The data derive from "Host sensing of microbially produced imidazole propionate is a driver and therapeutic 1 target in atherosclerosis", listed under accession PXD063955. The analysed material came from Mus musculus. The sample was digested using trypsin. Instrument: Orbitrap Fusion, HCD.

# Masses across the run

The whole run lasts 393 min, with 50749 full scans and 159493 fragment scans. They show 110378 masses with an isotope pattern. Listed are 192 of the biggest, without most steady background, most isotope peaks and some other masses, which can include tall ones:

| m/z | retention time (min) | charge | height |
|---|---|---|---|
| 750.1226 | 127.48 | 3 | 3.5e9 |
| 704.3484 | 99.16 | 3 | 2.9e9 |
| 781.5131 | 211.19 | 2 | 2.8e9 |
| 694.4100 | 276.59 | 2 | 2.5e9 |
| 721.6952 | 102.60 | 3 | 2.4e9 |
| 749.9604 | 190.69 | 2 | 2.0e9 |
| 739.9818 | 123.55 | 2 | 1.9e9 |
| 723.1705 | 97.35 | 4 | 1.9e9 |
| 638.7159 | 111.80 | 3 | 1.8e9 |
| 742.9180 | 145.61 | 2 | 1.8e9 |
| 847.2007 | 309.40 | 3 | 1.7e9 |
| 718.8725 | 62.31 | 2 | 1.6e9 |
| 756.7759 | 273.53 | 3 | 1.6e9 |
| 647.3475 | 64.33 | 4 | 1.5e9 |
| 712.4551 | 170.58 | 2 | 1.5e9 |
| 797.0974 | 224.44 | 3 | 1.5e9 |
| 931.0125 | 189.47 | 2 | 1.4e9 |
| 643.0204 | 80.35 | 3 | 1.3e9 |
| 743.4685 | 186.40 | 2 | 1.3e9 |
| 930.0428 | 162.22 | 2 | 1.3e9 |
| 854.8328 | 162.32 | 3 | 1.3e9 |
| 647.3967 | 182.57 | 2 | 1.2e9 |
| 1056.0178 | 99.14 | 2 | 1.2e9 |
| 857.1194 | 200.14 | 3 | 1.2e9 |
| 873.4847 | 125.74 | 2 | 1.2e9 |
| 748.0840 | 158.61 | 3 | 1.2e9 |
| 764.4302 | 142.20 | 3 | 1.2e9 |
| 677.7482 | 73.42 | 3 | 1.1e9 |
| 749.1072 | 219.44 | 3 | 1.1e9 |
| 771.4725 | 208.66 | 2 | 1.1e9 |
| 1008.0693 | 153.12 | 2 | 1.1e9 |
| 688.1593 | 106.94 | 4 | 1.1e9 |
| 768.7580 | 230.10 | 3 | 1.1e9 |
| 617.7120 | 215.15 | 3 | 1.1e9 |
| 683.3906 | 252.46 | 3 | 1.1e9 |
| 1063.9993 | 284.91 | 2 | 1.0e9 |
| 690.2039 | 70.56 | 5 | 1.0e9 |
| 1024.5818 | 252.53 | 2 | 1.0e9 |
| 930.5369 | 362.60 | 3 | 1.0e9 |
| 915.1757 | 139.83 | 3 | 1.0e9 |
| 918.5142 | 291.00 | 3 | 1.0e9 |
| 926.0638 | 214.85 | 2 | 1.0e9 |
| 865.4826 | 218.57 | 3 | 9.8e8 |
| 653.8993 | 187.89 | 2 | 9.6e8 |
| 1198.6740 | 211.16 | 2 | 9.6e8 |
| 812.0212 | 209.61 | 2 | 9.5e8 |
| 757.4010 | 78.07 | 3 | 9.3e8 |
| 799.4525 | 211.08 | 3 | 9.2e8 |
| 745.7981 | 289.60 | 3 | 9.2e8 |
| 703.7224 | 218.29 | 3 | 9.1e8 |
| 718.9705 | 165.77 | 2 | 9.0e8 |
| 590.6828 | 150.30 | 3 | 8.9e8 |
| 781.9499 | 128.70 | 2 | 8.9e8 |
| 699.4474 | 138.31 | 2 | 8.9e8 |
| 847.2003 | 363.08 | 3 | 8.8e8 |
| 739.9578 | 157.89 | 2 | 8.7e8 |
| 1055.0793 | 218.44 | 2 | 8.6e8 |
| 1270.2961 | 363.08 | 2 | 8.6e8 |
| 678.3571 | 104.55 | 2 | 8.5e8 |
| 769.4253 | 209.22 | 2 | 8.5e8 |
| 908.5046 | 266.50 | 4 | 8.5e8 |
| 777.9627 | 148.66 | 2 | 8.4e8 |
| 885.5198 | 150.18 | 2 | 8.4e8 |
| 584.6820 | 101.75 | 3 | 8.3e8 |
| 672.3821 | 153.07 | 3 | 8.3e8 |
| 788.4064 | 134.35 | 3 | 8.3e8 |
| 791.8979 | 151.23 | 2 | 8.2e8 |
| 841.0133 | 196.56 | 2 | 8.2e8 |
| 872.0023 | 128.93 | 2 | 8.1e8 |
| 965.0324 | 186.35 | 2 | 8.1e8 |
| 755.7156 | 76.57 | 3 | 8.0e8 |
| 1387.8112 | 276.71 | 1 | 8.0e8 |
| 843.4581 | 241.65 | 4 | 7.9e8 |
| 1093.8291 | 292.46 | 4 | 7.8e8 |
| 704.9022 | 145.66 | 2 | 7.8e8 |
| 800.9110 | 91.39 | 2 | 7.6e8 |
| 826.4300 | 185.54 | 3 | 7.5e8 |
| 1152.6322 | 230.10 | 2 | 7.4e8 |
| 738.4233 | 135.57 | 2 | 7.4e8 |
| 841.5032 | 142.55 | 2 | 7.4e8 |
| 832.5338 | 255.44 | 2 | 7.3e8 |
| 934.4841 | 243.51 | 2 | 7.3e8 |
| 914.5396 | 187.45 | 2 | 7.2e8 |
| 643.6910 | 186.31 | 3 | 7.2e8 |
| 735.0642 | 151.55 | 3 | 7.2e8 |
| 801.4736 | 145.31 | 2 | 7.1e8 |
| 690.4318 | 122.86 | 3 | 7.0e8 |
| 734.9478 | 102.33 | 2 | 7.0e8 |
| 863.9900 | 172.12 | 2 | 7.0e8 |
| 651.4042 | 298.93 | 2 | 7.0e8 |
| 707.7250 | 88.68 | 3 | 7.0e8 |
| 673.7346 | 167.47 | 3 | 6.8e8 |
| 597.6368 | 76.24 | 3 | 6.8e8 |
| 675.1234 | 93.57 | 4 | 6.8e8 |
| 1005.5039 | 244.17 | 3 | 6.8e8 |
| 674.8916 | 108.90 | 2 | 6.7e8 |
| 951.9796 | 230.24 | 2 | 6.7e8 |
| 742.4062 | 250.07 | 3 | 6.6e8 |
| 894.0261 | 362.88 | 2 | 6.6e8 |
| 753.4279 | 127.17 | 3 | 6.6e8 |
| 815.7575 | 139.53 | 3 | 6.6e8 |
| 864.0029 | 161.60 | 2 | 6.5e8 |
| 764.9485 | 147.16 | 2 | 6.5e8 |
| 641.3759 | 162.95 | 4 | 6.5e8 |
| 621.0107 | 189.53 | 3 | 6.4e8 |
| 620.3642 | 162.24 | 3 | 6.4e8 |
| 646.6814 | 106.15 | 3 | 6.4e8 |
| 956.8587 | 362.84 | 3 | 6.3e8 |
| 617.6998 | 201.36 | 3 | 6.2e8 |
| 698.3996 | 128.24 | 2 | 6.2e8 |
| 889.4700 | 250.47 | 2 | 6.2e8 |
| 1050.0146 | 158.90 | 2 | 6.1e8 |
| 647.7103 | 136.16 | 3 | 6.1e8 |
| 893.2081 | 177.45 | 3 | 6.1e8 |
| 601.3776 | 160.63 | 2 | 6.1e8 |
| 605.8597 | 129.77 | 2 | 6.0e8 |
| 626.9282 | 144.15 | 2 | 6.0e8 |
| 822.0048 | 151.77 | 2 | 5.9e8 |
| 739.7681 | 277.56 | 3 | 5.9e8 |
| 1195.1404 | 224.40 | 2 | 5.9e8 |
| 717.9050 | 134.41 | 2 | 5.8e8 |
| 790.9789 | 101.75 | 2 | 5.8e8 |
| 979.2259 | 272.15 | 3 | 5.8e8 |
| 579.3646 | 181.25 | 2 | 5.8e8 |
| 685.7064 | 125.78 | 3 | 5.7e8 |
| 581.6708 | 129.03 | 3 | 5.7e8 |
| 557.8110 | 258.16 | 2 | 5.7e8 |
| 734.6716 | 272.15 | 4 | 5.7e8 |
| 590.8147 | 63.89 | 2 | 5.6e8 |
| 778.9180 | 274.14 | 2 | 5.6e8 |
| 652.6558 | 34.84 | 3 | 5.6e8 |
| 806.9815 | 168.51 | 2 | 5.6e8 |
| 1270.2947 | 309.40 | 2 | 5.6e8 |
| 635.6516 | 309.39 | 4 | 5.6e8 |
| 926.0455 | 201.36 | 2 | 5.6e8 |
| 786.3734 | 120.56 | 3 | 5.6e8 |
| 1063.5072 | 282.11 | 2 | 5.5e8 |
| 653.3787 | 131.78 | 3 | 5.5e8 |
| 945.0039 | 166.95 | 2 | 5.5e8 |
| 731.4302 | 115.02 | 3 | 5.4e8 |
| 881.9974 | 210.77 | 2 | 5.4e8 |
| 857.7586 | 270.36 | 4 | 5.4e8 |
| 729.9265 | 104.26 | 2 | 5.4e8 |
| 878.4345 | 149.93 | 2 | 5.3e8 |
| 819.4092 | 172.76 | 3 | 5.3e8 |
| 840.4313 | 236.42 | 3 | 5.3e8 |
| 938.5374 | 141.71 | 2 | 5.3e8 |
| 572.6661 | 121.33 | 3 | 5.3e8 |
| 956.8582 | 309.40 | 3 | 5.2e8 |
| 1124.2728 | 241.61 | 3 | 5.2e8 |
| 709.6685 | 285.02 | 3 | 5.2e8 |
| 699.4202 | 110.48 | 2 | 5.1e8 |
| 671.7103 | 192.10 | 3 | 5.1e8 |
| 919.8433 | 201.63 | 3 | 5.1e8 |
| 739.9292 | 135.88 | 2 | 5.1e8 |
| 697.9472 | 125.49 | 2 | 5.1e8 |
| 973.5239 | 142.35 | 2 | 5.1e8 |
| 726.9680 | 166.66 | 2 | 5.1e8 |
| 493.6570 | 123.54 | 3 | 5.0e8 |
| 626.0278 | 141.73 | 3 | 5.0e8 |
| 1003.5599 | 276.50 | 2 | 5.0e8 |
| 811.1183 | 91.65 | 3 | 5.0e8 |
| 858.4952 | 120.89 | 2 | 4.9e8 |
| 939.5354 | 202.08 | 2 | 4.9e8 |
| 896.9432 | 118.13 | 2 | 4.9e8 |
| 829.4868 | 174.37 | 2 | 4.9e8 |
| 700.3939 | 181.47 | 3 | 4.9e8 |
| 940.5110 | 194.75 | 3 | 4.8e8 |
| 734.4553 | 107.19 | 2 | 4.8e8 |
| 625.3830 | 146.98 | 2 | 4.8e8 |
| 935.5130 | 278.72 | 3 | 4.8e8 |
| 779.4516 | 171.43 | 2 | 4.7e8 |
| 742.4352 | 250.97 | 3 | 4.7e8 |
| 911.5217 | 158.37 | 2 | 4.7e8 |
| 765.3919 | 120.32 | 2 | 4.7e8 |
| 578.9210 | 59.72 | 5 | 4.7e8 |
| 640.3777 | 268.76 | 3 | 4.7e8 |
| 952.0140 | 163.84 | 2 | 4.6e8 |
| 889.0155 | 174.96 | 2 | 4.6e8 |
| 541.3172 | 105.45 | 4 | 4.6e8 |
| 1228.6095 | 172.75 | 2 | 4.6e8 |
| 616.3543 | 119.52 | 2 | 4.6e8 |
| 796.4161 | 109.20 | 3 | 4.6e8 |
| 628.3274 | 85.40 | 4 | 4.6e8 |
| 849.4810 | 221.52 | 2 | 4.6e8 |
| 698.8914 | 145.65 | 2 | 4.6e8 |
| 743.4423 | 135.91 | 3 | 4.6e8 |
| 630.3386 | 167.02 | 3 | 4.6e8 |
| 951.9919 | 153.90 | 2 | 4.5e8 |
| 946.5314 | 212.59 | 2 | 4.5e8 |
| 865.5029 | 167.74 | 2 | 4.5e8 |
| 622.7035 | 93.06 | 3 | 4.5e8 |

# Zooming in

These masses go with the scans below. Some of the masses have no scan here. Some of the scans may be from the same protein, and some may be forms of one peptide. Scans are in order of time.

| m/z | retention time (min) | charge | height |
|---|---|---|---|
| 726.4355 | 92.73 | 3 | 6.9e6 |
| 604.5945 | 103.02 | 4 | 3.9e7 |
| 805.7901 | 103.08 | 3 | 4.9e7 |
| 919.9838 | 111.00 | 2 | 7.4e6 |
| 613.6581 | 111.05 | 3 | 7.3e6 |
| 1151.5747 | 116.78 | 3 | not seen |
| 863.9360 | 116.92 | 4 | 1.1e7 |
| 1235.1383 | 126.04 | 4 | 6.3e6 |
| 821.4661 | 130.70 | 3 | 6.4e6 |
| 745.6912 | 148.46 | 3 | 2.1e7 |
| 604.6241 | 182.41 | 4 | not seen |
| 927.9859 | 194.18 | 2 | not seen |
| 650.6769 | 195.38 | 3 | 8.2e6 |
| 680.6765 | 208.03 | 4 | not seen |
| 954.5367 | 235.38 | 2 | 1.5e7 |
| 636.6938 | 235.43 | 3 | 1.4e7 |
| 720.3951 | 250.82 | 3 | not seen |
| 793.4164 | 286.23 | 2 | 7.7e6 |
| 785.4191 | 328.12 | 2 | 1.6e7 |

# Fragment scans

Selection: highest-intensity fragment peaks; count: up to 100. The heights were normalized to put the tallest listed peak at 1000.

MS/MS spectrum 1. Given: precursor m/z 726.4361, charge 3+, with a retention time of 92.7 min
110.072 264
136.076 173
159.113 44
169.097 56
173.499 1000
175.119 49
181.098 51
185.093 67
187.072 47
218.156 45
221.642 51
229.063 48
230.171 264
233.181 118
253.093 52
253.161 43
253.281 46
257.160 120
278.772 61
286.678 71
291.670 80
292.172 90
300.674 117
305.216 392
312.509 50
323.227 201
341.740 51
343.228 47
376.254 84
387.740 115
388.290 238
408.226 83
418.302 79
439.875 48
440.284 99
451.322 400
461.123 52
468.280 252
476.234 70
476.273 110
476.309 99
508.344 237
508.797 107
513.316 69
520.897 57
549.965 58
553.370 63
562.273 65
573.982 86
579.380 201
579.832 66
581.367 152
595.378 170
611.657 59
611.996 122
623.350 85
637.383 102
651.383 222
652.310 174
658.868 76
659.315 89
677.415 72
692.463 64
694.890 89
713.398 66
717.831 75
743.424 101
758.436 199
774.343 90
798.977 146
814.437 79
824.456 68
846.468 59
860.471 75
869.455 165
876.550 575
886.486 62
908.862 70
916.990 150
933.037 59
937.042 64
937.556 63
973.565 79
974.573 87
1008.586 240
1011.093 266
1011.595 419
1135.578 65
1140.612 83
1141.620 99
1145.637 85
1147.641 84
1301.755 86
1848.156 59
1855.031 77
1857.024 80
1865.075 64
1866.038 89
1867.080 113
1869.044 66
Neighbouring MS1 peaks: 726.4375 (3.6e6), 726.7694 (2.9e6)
Candidates, best first:
1. (+304.21)-YIC(+57.02)QK(+304.21)PSIQK(+304.21) - 0.99
Fragment annotation: y5+ (876.550), y1+ (451.322), tag ion (305.216), b1+ (468.280), b5++ (651.383), y2+ (579.380), imm. Y (136.076), b4+ (869.455), b2+ (581.367), y8++ (798.977), b7++ (743.424), a1+ (440.284), b5+ (1301.755), a3+ (713.398), y3+ (692.463), a2+ (553.370)

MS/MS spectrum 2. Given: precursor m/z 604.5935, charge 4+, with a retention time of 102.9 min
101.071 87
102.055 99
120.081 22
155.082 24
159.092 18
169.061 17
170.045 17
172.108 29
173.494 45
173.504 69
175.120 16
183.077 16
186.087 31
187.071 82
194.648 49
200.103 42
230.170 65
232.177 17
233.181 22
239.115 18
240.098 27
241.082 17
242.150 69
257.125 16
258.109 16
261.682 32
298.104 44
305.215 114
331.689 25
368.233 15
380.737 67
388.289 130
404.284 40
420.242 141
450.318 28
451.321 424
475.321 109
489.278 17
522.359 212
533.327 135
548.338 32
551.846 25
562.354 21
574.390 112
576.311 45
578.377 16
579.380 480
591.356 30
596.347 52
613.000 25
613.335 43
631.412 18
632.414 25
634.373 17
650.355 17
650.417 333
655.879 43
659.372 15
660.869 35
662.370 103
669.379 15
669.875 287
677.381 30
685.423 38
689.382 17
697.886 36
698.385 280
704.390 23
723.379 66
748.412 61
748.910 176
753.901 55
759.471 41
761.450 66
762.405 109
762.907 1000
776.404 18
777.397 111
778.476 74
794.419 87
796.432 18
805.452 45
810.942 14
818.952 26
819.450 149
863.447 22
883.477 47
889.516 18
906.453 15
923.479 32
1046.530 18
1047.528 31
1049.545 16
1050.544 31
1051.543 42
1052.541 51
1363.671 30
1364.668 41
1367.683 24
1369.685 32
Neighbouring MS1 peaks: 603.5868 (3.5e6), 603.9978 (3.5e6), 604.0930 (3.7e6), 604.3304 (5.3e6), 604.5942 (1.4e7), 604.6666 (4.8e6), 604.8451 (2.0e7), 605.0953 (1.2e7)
Candidates, best first:
1. (+304.21)-DLEDK(+304.21)EGEIQAGAK(+304.21) - 0.99
Fragment annotation: b8++ (762.907), y3+ (579.380), y1+ (451.321), y4+ (650.417), b6++ (669.875), b7++ (698.385), y2+ (522.359), b9++ (819.450), b1+ (420.242), b2+ (533.327), tag ion (305.215), b4+ (777.397), b3+ (662.370), imm. E (102.055), imm. Q (101.071), int(EG) (187.071), y5+ (778.476), int(IQ) (242.150), y5-NH3+ (761.450), b8-H2O++ (753.901), b5-H2O++ (596.347), b10++ (883.477), int(QA) (200.103), b6-H2O++ (660.869), y2++ (261.682), int(DK(+304.21)) (548.338), int(EDK(+304.21)) (677.381), int(QA-CO) (172.108), y3-NH3+ (562.354), b7-H2O++ (689.382), a3+ (634.373), int(EG-H2O) (169.061), int(QAG) (257.125), int(EDK(+304.21)-H2O) (659.372), b9-NH3++ (810.942)

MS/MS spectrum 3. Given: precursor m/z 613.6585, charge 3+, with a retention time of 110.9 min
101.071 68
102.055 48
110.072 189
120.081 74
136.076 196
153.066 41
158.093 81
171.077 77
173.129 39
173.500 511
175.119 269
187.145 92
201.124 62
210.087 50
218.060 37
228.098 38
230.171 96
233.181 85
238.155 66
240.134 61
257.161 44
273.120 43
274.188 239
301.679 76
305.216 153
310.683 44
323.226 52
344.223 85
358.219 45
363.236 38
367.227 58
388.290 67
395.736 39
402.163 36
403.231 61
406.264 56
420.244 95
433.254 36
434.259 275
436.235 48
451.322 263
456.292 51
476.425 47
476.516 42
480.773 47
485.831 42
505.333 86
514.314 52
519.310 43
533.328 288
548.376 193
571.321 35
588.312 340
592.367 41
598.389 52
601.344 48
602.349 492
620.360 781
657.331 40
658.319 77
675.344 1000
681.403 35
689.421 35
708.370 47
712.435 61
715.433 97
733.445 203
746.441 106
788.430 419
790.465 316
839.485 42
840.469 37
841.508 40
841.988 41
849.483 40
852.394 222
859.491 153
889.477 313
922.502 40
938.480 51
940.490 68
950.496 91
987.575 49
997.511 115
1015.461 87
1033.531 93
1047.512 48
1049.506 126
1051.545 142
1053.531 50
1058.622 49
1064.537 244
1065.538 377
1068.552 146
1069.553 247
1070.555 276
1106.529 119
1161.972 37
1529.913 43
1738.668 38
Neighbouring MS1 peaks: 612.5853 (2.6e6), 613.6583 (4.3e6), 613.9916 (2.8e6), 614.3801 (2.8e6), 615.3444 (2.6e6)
Candidates, best first:
1. (+304.21)-EVSLGC(+57.02)TLSGQEVR - 0.99
Fragment annotation: y6+ (675.344), b3+ (620.360), b3-H2O+ (602.349), y7+ (788.430), y5+ (588.312), b5+ (790.465), y8+ (889.477), b2+ (533.328), b1+ (434.259), y1+ (175.119), y2+ (274.188), b4+ (733.445), tag ion (305.216), b7+ (1051.545), y9+ (1049.506), y10+ (1106.529), b4-H2O+ (715.433), b7-H2O+ (1033.531), b6+ (950.496), a2+ (505.333), y1-NH3+ (158.093), y6-NH3+ (658.319), imm. Q (101.071), int(SL) (201.124), y3+ (403.231), a1+ (406.264), y8-H2O++ (436.235), imm. E (102.055), y2-NH3+ (257.161), int(SGQ) (273.120), a3+ (592.367), y6-H2O+ (657.331), a6+ (922.502), int(SL-CO) (173.129), int(GC(+57.02)) (218.060), int(SGQE) (402.163)

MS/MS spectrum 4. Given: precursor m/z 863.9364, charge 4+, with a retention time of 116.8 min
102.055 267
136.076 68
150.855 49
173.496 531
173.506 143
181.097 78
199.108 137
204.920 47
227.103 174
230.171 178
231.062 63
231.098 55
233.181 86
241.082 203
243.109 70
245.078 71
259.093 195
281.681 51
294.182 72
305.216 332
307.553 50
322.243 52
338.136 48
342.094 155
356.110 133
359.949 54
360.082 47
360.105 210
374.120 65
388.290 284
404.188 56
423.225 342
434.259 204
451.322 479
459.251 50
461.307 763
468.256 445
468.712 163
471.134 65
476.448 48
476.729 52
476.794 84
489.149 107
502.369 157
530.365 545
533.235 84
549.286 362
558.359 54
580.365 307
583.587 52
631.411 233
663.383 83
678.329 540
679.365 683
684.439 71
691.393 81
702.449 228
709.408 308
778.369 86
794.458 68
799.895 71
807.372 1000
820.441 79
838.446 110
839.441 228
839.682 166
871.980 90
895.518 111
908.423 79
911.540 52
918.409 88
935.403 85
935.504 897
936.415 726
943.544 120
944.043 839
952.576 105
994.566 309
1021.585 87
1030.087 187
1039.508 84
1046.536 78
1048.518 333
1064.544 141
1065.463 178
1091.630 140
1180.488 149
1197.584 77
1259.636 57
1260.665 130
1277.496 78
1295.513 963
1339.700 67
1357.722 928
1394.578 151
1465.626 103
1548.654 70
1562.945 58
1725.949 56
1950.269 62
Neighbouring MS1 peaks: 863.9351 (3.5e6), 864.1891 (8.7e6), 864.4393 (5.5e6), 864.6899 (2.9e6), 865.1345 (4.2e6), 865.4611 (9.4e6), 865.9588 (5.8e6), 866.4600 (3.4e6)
Candidates, best first:
1. (+304.21)-EDEEEEDDVATPK(+304.21)PPVEPEEEK(+304.21) - 0.99
Fragment annotation: b4+ (807.372), b8+ (1295.513), y9+ (1357.722), y5+ (935.504), y11++ (944.043), b5+ (936.415), y9++ (679.365), int(PK(+304.21)) (530.365), b3+ (678.329), y1+ (451.322), y5++ (468.256), b2+ (549.286), int(PPVE) (423.225), b13++ (1048.518), tag ion (305.216), y12++ (994.566), y3+ (709.408), y2+ (580.365), imm. E (102.055), int(TPK(+304.21)) (631.411), int(ATPK(+304.21)) (702.449), int(EDD) (360.105), b1+ (434.259), int(EE-H2O) (241.082), int(EE) (259.093), y13++ (1030.087), b6+ (1065.463), int(EP) (227.103), int(PK(+304.21)-CO) (502.369), int(EDD-H2O) (342.094), b9+ (1394.578), b7+ (1180.488), y6+ (1064.544), int(TP) (199.108), int(DEE-H2O) (356.110), y8+ (1260.665), y10++ (895.518), y4+ (838.446), int(EEDD) (489.149), int(PK(+304.21)PPVE) (952.576), b10+ (1465.626), b5-H2O+ (918.409), b13-H2O++ (1039.508), y12+++ (663.383), y3-H2O+ (691.393), y4-H2O+ (820.441), a5+ (908.423), y6-H2O+ (1046.536), b8-H2O+ (1277.496), int(TP-H2O) (181.097), int(PPV) (294.182), int(DE) (245.078), b11-H2O+ (1548.654), y9-H2O+ (1339.700), int(DEE) (374.120), int(DD) (231.062), b17++ (1259.636), int(EE-CO) (231.098), y2-H2O++ (281.681), y5-H2O++ (459.251)

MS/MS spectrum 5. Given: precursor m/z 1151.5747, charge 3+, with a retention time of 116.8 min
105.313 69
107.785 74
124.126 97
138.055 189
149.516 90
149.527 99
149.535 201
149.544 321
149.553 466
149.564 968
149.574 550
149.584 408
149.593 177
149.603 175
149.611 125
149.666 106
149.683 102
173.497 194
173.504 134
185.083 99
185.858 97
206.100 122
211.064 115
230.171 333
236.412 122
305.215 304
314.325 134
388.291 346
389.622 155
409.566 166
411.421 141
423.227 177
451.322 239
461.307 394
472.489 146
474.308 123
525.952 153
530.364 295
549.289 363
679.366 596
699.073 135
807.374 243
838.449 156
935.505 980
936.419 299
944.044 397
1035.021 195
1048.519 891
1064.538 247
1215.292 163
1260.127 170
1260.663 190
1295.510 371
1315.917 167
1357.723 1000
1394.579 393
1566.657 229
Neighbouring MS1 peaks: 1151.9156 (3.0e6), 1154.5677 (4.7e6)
Same neutral mass as scan 4, at another charge and at about the same time. Shared peaks include scan 4's y1+, y4+, y5+, y6+, y8+, y9+, y9++ and y11++.
Candidates, best first:
1. (+304.21)-EDEEEEDDVATPK(+304.21)PPVEPEEEK(+304.21) - 0.90
Fragment annotation: y9+ (1357.723), y5+ (935.505), b13++ (1048.519), y9++ (679.366), y11++ (944.044), b9+ (1394.579), b8+ (1295.510), b2+ (549.289), tag ion (305.215), b5+ (936.419), int(PK(+304.21)) (530.364), y6+ (1064.538), b4+ (807.374), y1+ (451.322), b11+ (1566.657), y8+ (1260.663), int(PPVE) (423.227), y4+ (838.449)

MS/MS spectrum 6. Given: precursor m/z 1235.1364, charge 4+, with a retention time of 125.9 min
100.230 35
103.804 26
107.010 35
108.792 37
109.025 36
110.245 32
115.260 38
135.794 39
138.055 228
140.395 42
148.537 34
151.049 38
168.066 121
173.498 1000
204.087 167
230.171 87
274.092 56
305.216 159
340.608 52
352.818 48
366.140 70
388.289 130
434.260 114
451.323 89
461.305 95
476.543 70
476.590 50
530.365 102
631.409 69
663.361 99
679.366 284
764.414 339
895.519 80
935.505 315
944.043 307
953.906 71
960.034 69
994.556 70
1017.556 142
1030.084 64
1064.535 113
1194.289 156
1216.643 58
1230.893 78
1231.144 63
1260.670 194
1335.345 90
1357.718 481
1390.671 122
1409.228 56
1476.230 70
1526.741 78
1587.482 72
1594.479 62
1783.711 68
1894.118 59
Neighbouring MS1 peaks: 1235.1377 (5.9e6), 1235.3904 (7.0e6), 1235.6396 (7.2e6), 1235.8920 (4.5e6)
Against scan 4, the neutral mass is about 1484.80 Da heavier. The peaks in common include scan 4's b1+, y1+, y5+, y6+, y9++, y11++, y12++ and y13++.
Candidates, best first:
1. (+304.21)-ETQTPVTAQPK(+304.21)EDEEEEDDVATPK(+304.21)PPVEPEEEK(+304.21) - 0.99
Fragment annotation: b10+ (1357.718), b4+ (764.414), y5+ (935.505), y11++ (944.043), y9++ (679.366), b9+ (1260.670), tag ion (305.216), b24+++ (1194.289), b13++ (1017.556), b19++ (1390.671), b1+ (434.260), y6+ (1064.535), int(PK(+304.21)) (530.365), b3+ (663.361), y1+ (451.323), b11++ (895.519), prec-NH3++++ (1230.893), y12++ (994.556), int(TPK(+304.21)) (631.409), b12++ (960.034), y13++ (1030.084), prec-NH3++++ M+1 (1231.144)

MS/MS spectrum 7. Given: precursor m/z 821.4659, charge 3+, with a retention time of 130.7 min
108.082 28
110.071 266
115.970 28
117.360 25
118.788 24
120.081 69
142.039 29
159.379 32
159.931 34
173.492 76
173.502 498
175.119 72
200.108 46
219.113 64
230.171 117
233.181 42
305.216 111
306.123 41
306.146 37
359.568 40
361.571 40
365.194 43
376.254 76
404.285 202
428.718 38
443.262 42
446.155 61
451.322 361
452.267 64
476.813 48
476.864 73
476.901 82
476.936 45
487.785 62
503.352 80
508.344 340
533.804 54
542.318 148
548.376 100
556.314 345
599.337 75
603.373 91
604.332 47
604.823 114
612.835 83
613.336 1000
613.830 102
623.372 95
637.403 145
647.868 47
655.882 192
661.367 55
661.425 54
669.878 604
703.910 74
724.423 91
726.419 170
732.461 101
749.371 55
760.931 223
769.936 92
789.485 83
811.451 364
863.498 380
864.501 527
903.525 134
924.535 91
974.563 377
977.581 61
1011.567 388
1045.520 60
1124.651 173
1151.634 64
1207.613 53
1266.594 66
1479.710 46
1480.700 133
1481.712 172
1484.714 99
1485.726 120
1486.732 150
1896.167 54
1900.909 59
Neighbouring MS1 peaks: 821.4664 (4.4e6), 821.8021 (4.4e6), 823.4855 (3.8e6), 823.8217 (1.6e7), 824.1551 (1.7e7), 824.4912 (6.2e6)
Candidates, best first:
1. (+304.21)-VVGTQNAHNLISISTDGK(+304.21) - 0.99
Fragment annotation: b9++ (613.336), b10++ (669.878), y7+ (1011.567), b7+ (974.563), y5+ (811.451), y1+ (451.322), b8++ (556.314), y2+ (508.344), imm. H (110.071), b12-H2O++ (760.931), b1+ (404.285), y8+ (1124.651), b11++ (726.419), b6+ (903.525), b9-NH3++ (604.823), tag ion (305.216), y3+ (623.372), b12++ (769.936), y4+ (724.423), y6+ (924.535), b5+ (789.485), b2+ (503.352), b10-NH3++ (661.367), b4+ (661.425), b9-H2O++ (604.332), int(HNL) (365.194)

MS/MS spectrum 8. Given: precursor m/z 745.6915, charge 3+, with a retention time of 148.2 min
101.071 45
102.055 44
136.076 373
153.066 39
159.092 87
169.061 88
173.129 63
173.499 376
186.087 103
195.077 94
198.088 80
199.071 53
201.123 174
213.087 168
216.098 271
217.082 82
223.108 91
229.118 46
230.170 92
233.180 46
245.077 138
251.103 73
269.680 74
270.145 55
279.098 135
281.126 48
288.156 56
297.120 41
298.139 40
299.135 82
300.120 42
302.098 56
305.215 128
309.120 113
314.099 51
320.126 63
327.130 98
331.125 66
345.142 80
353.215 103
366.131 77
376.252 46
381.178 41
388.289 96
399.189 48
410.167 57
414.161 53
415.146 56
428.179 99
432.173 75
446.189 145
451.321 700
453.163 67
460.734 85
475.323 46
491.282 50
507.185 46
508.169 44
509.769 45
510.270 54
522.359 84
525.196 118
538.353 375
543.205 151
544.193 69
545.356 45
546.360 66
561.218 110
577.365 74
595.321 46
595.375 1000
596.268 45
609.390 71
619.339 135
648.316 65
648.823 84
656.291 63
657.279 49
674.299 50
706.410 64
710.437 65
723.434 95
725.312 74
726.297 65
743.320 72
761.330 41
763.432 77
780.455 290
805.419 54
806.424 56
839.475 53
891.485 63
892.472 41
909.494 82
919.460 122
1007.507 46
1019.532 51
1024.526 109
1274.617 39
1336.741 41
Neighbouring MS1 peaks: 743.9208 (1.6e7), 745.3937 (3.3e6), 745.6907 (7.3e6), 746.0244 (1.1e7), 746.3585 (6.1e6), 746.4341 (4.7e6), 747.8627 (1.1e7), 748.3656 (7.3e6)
Candidates, best first:
1. (+42.01)-STNTDLSLSSYDEGQGSK(+304.21) - 0.99
Fragment annotation: y3+ (595.375), y1+ (451.321), y2+ (538.353), imm. Y (136.076), y5+ (780.455), int(TN) (216.098), int(LS) (201.123), b2-H2O+ (213.087), b5-H2O+ (543.205), b4+ (446.189), int(DE) (245.077), int(YD) (279.098), tag ion (305.215), b5+ (561.218), y7+ (1024.526), int(GQ) (186.087), y4-H2O++ (353.215), b4-H2O+ (428.179), b3-H2O+ (327.130), y4+ (723.434), int(SY-CO) (223.108), y6+ (909.494), int(TD) (217.082), int(TN-H2O) (198.088), b3+ (345.142), y5-NH3+ (763.432), int(SYD) (366.131), int(TNTD) (432.173), y3-H2O+ (577.365), y2++ (269.680), int(SY) (251.103), b7-H2O+ (743.320), b5-NH3+ (544.193), int(SSYD) (453.163), int(NTD) (331.125), y4-NH3+ (706.410), int(LS-CO) (173.129), b6-H2O+ (656.291), y6-H2O+ (891.485), int(SLS) (288.156), int(DEG) (302.098), int(SLS-H2O) (270.145), int(TD-H2O) (199.071), b6+ (674.299), b6-NH3+ (657.279), int(DL) (229.118), y7-NH3+ (1007.507), imm. Q (101.071), a1+ (102.055), y6-NH3+ (892.472), b7+ (761.330), y9+ (1274.617)
Probably co-isolated: (+304.21)-ADQWNVNYVETSAK(+304.21), 3+, precursor 745.06. Ions: b2+ (491.282), y2+ (522.359), y3+ (609.390), b3+ (619.339), y4+ (710.437), b4+ (805.419), b5+ (919.460)

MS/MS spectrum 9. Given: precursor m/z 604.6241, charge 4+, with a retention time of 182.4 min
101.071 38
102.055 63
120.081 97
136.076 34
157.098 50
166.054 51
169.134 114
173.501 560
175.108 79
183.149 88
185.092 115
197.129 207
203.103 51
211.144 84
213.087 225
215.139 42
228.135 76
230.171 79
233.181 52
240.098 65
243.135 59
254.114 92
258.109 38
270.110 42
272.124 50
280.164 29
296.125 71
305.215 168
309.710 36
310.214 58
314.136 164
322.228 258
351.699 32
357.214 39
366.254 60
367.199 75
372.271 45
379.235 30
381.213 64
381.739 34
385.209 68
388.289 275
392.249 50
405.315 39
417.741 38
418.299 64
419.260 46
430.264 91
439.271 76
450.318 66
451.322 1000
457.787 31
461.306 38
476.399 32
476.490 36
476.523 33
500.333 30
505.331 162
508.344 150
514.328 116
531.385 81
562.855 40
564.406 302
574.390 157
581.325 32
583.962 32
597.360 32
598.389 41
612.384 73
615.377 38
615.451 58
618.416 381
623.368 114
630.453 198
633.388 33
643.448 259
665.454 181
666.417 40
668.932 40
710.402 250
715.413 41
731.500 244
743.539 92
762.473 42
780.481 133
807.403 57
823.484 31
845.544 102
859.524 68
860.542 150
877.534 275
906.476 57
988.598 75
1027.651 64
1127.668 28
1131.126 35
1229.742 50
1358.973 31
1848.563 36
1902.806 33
Candidates, best first:
1. TTPLK(+304.21)PSSLPVIPDTIK(+304.21) - 0.99
Fragment annotation: y1+ (451.322), y2+ (564.406), y5+ (877.534), int(PLK(+304.21)) (643.448), y3+ (665.454), tag ion (305.215), int(PDT) (314.136), y4+ (780.481), b2-H2O+ (185.092), b5+ (845.544), int(PSS-H2O) (254.114), y5-H2O++ (430.264), a2+ (175.108), y5++ (439.271), int(PDT-H2O) (296.125), y5-H2O+ (859.524), int(PSSL) (385.209), int(LPV) (310.214), b2+ (203.103), b9+ (1229.742), int(PSS) (272.124), y4-H2O+ (762.473), b9++ (615.377), y4-H2O++ (381.739)

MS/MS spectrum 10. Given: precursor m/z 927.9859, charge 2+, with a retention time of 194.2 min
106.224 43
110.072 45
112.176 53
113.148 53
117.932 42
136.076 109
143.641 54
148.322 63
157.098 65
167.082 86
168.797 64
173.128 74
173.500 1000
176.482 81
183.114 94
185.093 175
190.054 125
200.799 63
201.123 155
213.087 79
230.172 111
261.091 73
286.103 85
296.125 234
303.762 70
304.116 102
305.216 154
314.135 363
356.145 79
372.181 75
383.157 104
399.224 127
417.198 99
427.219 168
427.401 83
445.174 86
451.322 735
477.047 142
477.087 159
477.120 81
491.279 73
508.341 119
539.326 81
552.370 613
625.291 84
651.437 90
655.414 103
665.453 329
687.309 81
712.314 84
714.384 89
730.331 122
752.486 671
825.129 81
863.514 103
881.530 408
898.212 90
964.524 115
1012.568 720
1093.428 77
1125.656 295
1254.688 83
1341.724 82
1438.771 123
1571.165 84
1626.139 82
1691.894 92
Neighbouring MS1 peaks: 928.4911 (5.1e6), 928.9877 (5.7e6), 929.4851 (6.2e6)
Candidates, best first:
1. ISESPSEIMESLTK(+304.21) - 0.99
Fragment annotation: y1+ (451.322), y6+ (1012.568), y4+ (752.486), y2+ (552.370), y5+ (881.530), int(ESP) (314.135), y3+ (665.453), y7+ (1125.656), int(ESP-H2O) (296.125), int(SP) (185.093), int(PSEI) (427.219), b2+ (201.123), tag ion (305.216), y10+ (1438.771), b7+ (730.331), y5-H2O+ (863.514), int(SES) (304.116), b4+ (417.198), b2-H2O+ (183.114), int(SP-H2O) (167.082), int(SES-H2O) (286.103), b7-H2O+ (712.314), y8+ (1254.688), y9+ (1341.724), a2+ (173.128), int(ME) (261.091), int(SP-CO) (157.098)

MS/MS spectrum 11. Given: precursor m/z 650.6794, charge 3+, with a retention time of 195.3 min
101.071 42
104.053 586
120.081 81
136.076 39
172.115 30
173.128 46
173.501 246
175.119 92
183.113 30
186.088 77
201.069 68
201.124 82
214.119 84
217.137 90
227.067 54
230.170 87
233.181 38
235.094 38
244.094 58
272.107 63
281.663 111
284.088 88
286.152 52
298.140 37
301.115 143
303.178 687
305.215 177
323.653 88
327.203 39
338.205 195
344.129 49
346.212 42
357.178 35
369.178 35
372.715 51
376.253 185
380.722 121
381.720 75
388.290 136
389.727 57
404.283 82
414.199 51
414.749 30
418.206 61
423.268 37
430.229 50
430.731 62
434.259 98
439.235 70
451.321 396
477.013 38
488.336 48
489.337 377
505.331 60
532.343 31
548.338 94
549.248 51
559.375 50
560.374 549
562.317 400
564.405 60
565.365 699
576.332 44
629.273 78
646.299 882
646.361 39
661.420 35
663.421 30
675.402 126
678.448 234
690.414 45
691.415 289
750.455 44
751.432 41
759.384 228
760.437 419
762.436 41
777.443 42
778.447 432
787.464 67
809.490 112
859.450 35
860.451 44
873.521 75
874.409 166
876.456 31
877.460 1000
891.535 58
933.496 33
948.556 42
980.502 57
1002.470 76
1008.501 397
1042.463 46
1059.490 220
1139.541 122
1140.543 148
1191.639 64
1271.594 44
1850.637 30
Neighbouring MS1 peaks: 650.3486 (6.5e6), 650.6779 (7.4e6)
Candidates, best first:
1. (+304.21)-AIAMSLGQDIPMDQR - 0.90
Fragment annotation: y5+ (646.299), y2+ (303.178), imm. M (104.053), b3+ (560.374), b5+ (778.447), b5-H2O+ (760.437), b2+ (489.337), b4+ (691.415), y6+ (759.384), y9+ (1059.490), b1+ (376.253), tag ion (305.215), y7+ (874.409), int(GQD) (301.115), y1+ (175.119), y5++ (323.653), int(SL) (201.124), y5-NH3+ (629.273), int(GQ) (186.088), y8+ (1002.470), b6-H2O+ (873.521), b9+ (1191.639), y3+ (418.206), b6+ (891.535), int(QD) (244.094), y2-NH3+ (286.152), int(LGQD) (414.199), y4+ (549.248), int(PMD) (344.129), y9-NH3+ (1042.463), int(SL-CO) (173.128), a5+ (750.455), imm. Q (101.071), b7+ (948.556), int(QDI) (357.178), int(SL-H2O) (183.113), a4+ (663.421)
Probably co-isolated: (+304.21)-EQLSDMMMINK(+304.21), 3+, precursor 650.01. Ions: y1+ (451.321), b2+ (562.317), y2+ (565.365), b3+ (675.402), y3+ (678.448), b4+ (762.436), y4+ (809.490), b5+ (877.460), b6+ (1008.501), b7+ (1139.541)

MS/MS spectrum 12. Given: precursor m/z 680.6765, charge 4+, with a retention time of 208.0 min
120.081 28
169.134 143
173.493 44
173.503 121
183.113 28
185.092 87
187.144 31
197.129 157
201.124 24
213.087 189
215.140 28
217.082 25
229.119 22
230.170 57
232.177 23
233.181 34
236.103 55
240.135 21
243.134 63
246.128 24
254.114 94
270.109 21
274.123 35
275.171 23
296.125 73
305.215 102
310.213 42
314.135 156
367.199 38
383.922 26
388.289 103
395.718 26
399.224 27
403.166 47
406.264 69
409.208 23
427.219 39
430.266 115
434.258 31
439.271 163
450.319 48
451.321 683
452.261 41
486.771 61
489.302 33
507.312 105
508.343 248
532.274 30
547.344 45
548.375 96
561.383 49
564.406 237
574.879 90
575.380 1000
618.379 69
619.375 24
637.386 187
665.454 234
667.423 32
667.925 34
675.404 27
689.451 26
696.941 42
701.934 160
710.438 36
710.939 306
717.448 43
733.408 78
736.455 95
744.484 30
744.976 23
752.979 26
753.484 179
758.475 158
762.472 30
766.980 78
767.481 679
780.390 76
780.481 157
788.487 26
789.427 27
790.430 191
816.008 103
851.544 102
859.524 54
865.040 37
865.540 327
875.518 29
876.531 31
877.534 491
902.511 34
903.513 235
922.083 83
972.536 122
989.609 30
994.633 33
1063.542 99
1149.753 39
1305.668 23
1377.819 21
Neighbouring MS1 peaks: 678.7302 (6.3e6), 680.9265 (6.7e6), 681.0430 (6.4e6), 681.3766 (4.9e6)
Compared with scan 9, the neutral mass is about 304.21 Da heavier. The peaks in common include scan 9's y1+, y2+, y3+, y4+, y5+ and y5++. Moved by the same mass, divided by the ion's charge: scan 9's b2+ to 507.312, b5+ to 1149.753, b9++ to 767.481.
Candidates, best first:
1. (+304.21)-TTPLK(+304.21)PSSLPVIPDTIK(+304.21) - 0.99
Fragment annotation: b5++ (575.380), y1+ (451.321), b9++ (767.481), y5+ (877.534), b11++ (865.540), b8++ (710.939), y2+ (564.406), y3+ (665.454), int(PD) (213.087), y5++ (439.271), b8-H2O++ (701.934), b9-H2O++ (758.475), int(PV) (197.129), y4+ (780.481), int(PDT) (314.135), int(PV-CO) (169.134), y5-H2O++ (430.266), b2+ (507.312), b10++ (816.008), tag ion (305.215), int(PS) (185.092), b12++ (922.083), int(PDT-H2O) (296.125), b1+ (406.264), y5-H2O+ (859.524), b4+ (717.448), int(LPV) (310.213), int(IPDT) (427.219), b5+ (1149.753), b7++ M+1 (667.925), b2-H2O+ (489.302), b7++ (667.423), int(TI-CO) (187.144), y4-H2O+ (762.472), int(SL-H2O) (183.113), int(TI) (215.140), a4+ (689.451), int(DT) (217.082), int(SL) (201.124)
Probably co-isolated: (+304.21)-EIADGLC(+57.02)LEVEGK(+304.21), 3+, precursor 681.04. Ions: y2+ (508.343), b2+ (547.344), b3+ (618.379), y3+ (637.386), b4+ (733.408), y4+ (736.455), b5+ (790.430), b6+ (903.513), b7+ (1063.542), b9+ (1305.668)

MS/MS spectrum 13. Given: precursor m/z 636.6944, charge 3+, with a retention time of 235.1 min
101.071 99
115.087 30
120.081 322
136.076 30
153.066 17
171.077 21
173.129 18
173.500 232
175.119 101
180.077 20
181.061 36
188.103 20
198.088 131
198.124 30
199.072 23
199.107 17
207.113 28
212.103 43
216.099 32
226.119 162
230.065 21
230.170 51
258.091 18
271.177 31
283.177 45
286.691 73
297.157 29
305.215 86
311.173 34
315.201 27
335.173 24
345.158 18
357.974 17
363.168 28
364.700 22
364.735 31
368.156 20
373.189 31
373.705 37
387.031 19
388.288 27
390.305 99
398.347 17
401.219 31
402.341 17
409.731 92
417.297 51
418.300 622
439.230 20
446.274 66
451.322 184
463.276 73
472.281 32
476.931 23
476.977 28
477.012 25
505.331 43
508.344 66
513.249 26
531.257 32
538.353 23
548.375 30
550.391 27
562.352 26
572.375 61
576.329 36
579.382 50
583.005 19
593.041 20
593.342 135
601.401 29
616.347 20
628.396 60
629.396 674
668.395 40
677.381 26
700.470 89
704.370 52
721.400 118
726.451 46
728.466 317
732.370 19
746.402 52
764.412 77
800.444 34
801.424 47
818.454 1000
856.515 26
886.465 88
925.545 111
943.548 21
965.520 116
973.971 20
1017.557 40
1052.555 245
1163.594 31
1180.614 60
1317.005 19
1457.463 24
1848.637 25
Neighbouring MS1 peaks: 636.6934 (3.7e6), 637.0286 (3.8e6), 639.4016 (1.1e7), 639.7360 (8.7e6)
Candidates, best first:
1. (+304.21)-LPGGVQSFPQFSALR - 0.99
Fragment annotation: y7+ (818.454), b4+ (629.396), b1+ (418.300), imm. F (120.081), b5+ (728.466), y9+ (1052.555), int(PQ) (226.119), y5+ (593.342), int(QS-H2O) (198.088), y6+ (721.400), y8+ (965.520), b7-H2O+ (925.545), y1+ (175.119), imm. Q (101.071), a1+ (390.305), y7++ (409.731), a5+ (700.470), tag ion (305.215), y4+ (446.274), b3+ (572.375), y10+ (1180.614), y6-NH3+ (704.370), y7-NH3+ (801.424), int(PGG) (212.103), int(PGGV) (311.173), y7-H2O+ (800.444), int(QS) (216.099), int(PQFSA) (531.257), y7-NH3++ (401.219), y2-NH3+ (271.177), int(FPQ) (373.189), y10-NH3+ (1163.594), int(PQ-CO) (198.124), a4+ (601.401), int(QSF) (363.168), b7+ (943.548), int(QS-CO) (188.103), int(PGGVQ) (439.230), int(QSF-H2O) (345.158)

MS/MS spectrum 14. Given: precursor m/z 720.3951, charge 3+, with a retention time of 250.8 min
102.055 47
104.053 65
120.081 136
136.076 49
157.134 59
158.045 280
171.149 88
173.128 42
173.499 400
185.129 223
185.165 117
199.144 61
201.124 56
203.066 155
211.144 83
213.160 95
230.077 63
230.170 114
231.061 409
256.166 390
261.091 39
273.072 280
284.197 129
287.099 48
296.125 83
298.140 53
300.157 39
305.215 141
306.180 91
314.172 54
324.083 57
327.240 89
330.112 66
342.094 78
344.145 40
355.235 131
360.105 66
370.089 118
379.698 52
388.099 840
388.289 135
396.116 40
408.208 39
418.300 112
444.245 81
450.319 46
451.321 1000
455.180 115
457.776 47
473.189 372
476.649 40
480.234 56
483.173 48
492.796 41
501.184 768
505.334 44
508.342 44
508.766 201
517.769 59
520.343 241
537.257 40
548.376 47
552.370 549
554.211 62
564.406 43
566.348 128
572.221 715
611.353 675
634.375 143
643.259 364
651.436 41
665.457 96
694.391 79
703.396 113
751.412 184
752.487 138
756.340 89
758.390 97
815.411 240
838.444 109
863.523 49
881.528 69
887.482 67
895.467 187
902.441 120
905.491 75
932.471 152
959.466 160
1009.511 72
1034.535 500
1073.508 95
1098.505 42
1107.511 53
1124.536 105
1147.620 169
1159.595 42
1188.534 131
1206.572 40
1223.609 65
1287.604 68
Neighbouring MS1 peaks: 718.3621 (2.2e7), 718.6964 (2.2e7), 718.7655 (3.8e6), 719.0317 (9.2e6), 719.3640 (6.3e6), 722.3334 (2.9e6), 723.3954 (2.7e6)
Relative to scan 10, the neutral mass is about 304.21 Da heavier. The peaks in common include that scan's y1+, y2+, y3+, y4+ and y5+. Moved by the same mass: scan 10's b2+ to 505.334, b7+ to 1034.535.
Candidates, best first:
1. (+304.21)-ISESPSEIMESLTK(+304.21) - 0.99
Fragment annotation: y1+ (451.321), y2+ (552.370), b7+ (1034.535), b8+ (1147.620), b3+ (634.375), tag ion (305.215), y4+ (752.487), b4-H2O+ (703.396), b1+ (418.300), y3+ (665.457), b6+ (905.491), y5+ (881.528), b6-H2O+ (887.482), imm. M (104.053), y5-H2O+ (863.523), imm. E (102.055), b2+ (505.334)

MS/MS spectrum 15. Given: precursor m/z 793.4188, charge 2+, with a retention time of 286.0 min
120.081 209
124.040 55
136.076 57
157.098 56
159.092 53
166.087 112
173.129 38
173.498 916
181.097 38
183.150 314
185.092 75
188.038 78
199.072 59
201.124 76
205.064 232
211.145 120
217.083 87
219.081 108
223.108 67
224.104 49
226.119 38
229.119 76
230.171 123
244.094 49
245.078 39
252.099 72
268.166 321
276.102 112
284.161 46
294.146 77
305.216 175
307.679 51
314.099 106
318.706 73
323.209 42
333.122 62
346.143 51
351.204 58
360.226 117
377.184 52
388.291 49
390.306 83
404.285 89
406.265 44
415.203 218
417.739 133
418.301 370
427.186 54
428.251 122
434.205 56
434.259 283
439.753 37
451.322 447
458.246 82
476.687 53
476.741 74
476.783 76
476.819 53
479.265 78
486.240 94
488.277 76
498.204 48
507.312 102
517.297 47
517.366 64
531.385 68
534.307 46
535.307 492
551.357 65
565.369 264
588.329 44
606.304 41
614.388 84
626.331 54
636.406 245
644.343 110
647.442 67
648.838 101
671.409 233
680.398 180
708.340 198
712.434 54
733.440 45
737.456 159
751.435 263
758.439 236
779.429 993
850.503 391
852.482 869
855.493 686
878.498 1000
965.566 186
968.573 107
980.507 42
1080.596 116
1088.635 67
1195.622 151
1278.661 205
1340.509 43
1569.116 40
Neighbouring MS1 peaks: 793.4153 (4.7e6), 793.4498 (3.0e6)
Candidates, best first:
1. (+304.21)-ETPFVPIGM(+15.99)AGF - 0.99
Fragment annotation: b5+ (878.498), b4+ (779.429), b2+ (535.307), a5+ (850.503), int(PIG) (268.166), b1+ (434.259), a4+ (751.435), int(PIGM(+15.99)) (415.203), imm. F (120.081), y7+ (708.340), tag ion (305.216), y1+ (166.087), int(GM(+15.99)A) (276.102), y7-CH4SO+ (644.343), a2+ (507.312), int(PIGM(+15.99)A) (486.240), y3+ (294.146), y2+ (223.108), b7+ (1088.635), int(GM(+15.99)AG) (333.122), y5-CH4SO+ (434.205), y4-CH4SO+ (377.184), y5+ (498.204), b2-H2O+ (517.297), a1+ (406.265)

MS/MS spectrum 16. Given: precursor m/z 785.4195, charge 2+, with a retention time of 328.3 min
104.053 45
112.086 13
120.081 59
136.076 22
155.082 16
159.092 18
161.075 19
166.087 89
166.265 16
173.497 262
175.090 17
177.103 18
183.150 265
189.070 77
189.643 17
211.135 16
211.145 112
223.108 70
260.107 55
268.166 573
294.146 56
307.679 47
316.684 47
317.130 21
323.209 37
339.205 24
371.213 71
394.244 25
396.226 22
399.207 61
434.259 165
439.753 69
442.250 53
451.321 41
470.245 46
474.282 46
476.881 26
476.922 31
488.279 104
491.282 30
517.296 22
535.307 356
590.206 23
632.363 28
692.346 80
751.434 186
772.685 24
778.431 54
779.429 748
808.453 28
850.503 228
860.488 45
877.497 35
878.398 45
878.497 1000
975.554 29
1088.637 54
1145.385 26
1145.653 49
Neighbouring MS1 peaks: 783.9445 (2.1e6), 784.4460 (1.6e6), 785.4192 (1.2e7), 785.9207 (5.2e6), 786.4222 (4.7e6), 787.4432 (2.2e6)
Relative to scan 15, this peptide measures about 16.00 Da lighter. Shared peaks include that scan's b1+, b2+, b4+, b5+, b7+, y1+, y2+ and y3+. Shifted by that mass: scan 15's y7+ to 692.346.
Candidates, best first:
1. (+304.21)-ETPFVPIGMAGF - 0.99
Fragment annotation: b5+ (878.497), b4+ (779.429), int(PIG) (268.166), b2+ (535.307), int(PI-CO) (183.150), a5+ (850.503), a4+ (751.434), b1+ (434.259), int(PI) (211.145), y1+ (166.087), y7+ (692.346), int(GM) (189.070), y2+ (223.108), int(PIGM) (399.207), imm. F (120.081), y3+ (294.146), int(GMA) (260.107), b7+ (1088.637), b8+ (1145.653), int(PIGMA) (470.245), imm. M (104.053), b5-H2O+ (860.488), b6+ (975.554), b3+ (632.363), b2-H2O+ (517.296), int(GMAG) (317.130), int(GM-CO) (161.075)

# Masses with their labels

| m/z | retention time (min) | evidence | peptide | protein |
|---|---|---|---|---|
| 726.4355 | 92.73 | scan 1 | (+304.21)-YIC(+57.02)QK(+304.21)PSIQK(+304.21) | Huwe1 |
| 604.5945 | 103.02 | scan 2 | (+304.21)-DLEDK(+304.21)EGEIQAGAK(+304.21) | Dync1i2 |
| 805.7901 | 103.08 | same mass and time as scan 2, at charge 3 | (+304.21)-DLEDK(+304.21)EGEIQAGAK(+304.21) | Dync1i2 |
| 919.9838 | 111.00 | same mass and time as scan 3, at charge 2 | (+304.21)-EVSLGC(+57.02)TLSGQEVR | Sntb2 |
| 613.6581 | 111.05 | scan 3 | (+304.21)-EVSLGC(+57.02)TLSGQEVR | Sntb2 |
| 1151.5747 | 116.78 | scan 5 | (+304.21)-EDEEEEDDVATPK(+304.21)PPVEPEEEK(+304.21) | Dync1i2 |
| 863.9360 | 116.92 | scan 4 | (+304.21)-EDEEEEDDVATPK(+304.21)PPVEPEEEK(+304.21) | Dync1i2 |
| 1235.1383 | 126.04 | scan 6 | (+304.21)-ETQTPVTAQPK(+304.21)EDEEEEDDVATPK(+304.21)PPVEPEEEK(+304.21) | Dync1i2 |
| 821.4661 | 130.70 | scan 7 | (+304.21)-VVGTQNAHNLISISTDGK(+304.21) | Dync1i2 |
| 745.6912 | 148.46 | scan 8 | (+42.01)-STNTDLSLSSYDEGQGSK(+304.21) | Higd1a |
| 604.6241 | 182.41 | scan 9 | TTPLK(+304.21)PSSLPVIPDTIK(+304.21) | Huwe1 |
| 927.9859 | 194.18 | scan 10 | ISESPSEIMESLTK(+304.21) | Huwe1 |
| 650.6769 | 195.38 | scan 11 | (+304.21)-AIAMSLGQDIPMDQR | Huwe1 |
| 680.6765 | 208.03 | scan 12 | (+304.21)-TTPLK(+304.21)PSSLPVIPDTIK(+304.21) | Huwe1 |
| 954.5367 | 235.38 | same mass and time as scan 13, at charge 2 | (+304.21)-LPGGVQSFPQFSALR | Huwe1 |
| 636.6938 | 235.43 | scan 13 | (+304.21)-LPGGVQSFPQFSALR | Huwe1 |
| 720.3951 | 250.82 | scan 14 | (+304.21)-ISESPSEIMESLTK(+304.21) | Huwe1 |
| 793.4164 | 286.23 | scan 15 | (+304.21)-ETPFVPIGM(+15.99)AGF | Higd1a |
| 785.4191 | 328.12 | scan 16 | (+304.21)-ETPFVPIGMAGF | Higd1a |

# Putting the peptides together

- Scans 1, 9, 10, 11, 12, 13 and 14: 5 peptides of E3 ubiquitin-protein ligase HUWE1 (Huwe1, Q7TMY8). These scans cover residues 232-245, 697-706, 1226-1240, 1378-1392 and 1927-1943 of its 4377 residues.
- Scans 2, 4, 5, 6 and 7: 4 peptides of Cytoplasmic dynein 1 intermediate chain 2 (Dync1i2, O88487). These scans cover residues 133-165, 225-238 and 363-380 of its 612 residues.
- Scans 8, 15 and 16: 2 peptides of HIG1 domain family member 1A, mitochondrial (Higd1a, Q9JLR9). These scans cover residues 2-19 and 26-37 of its 95 residues.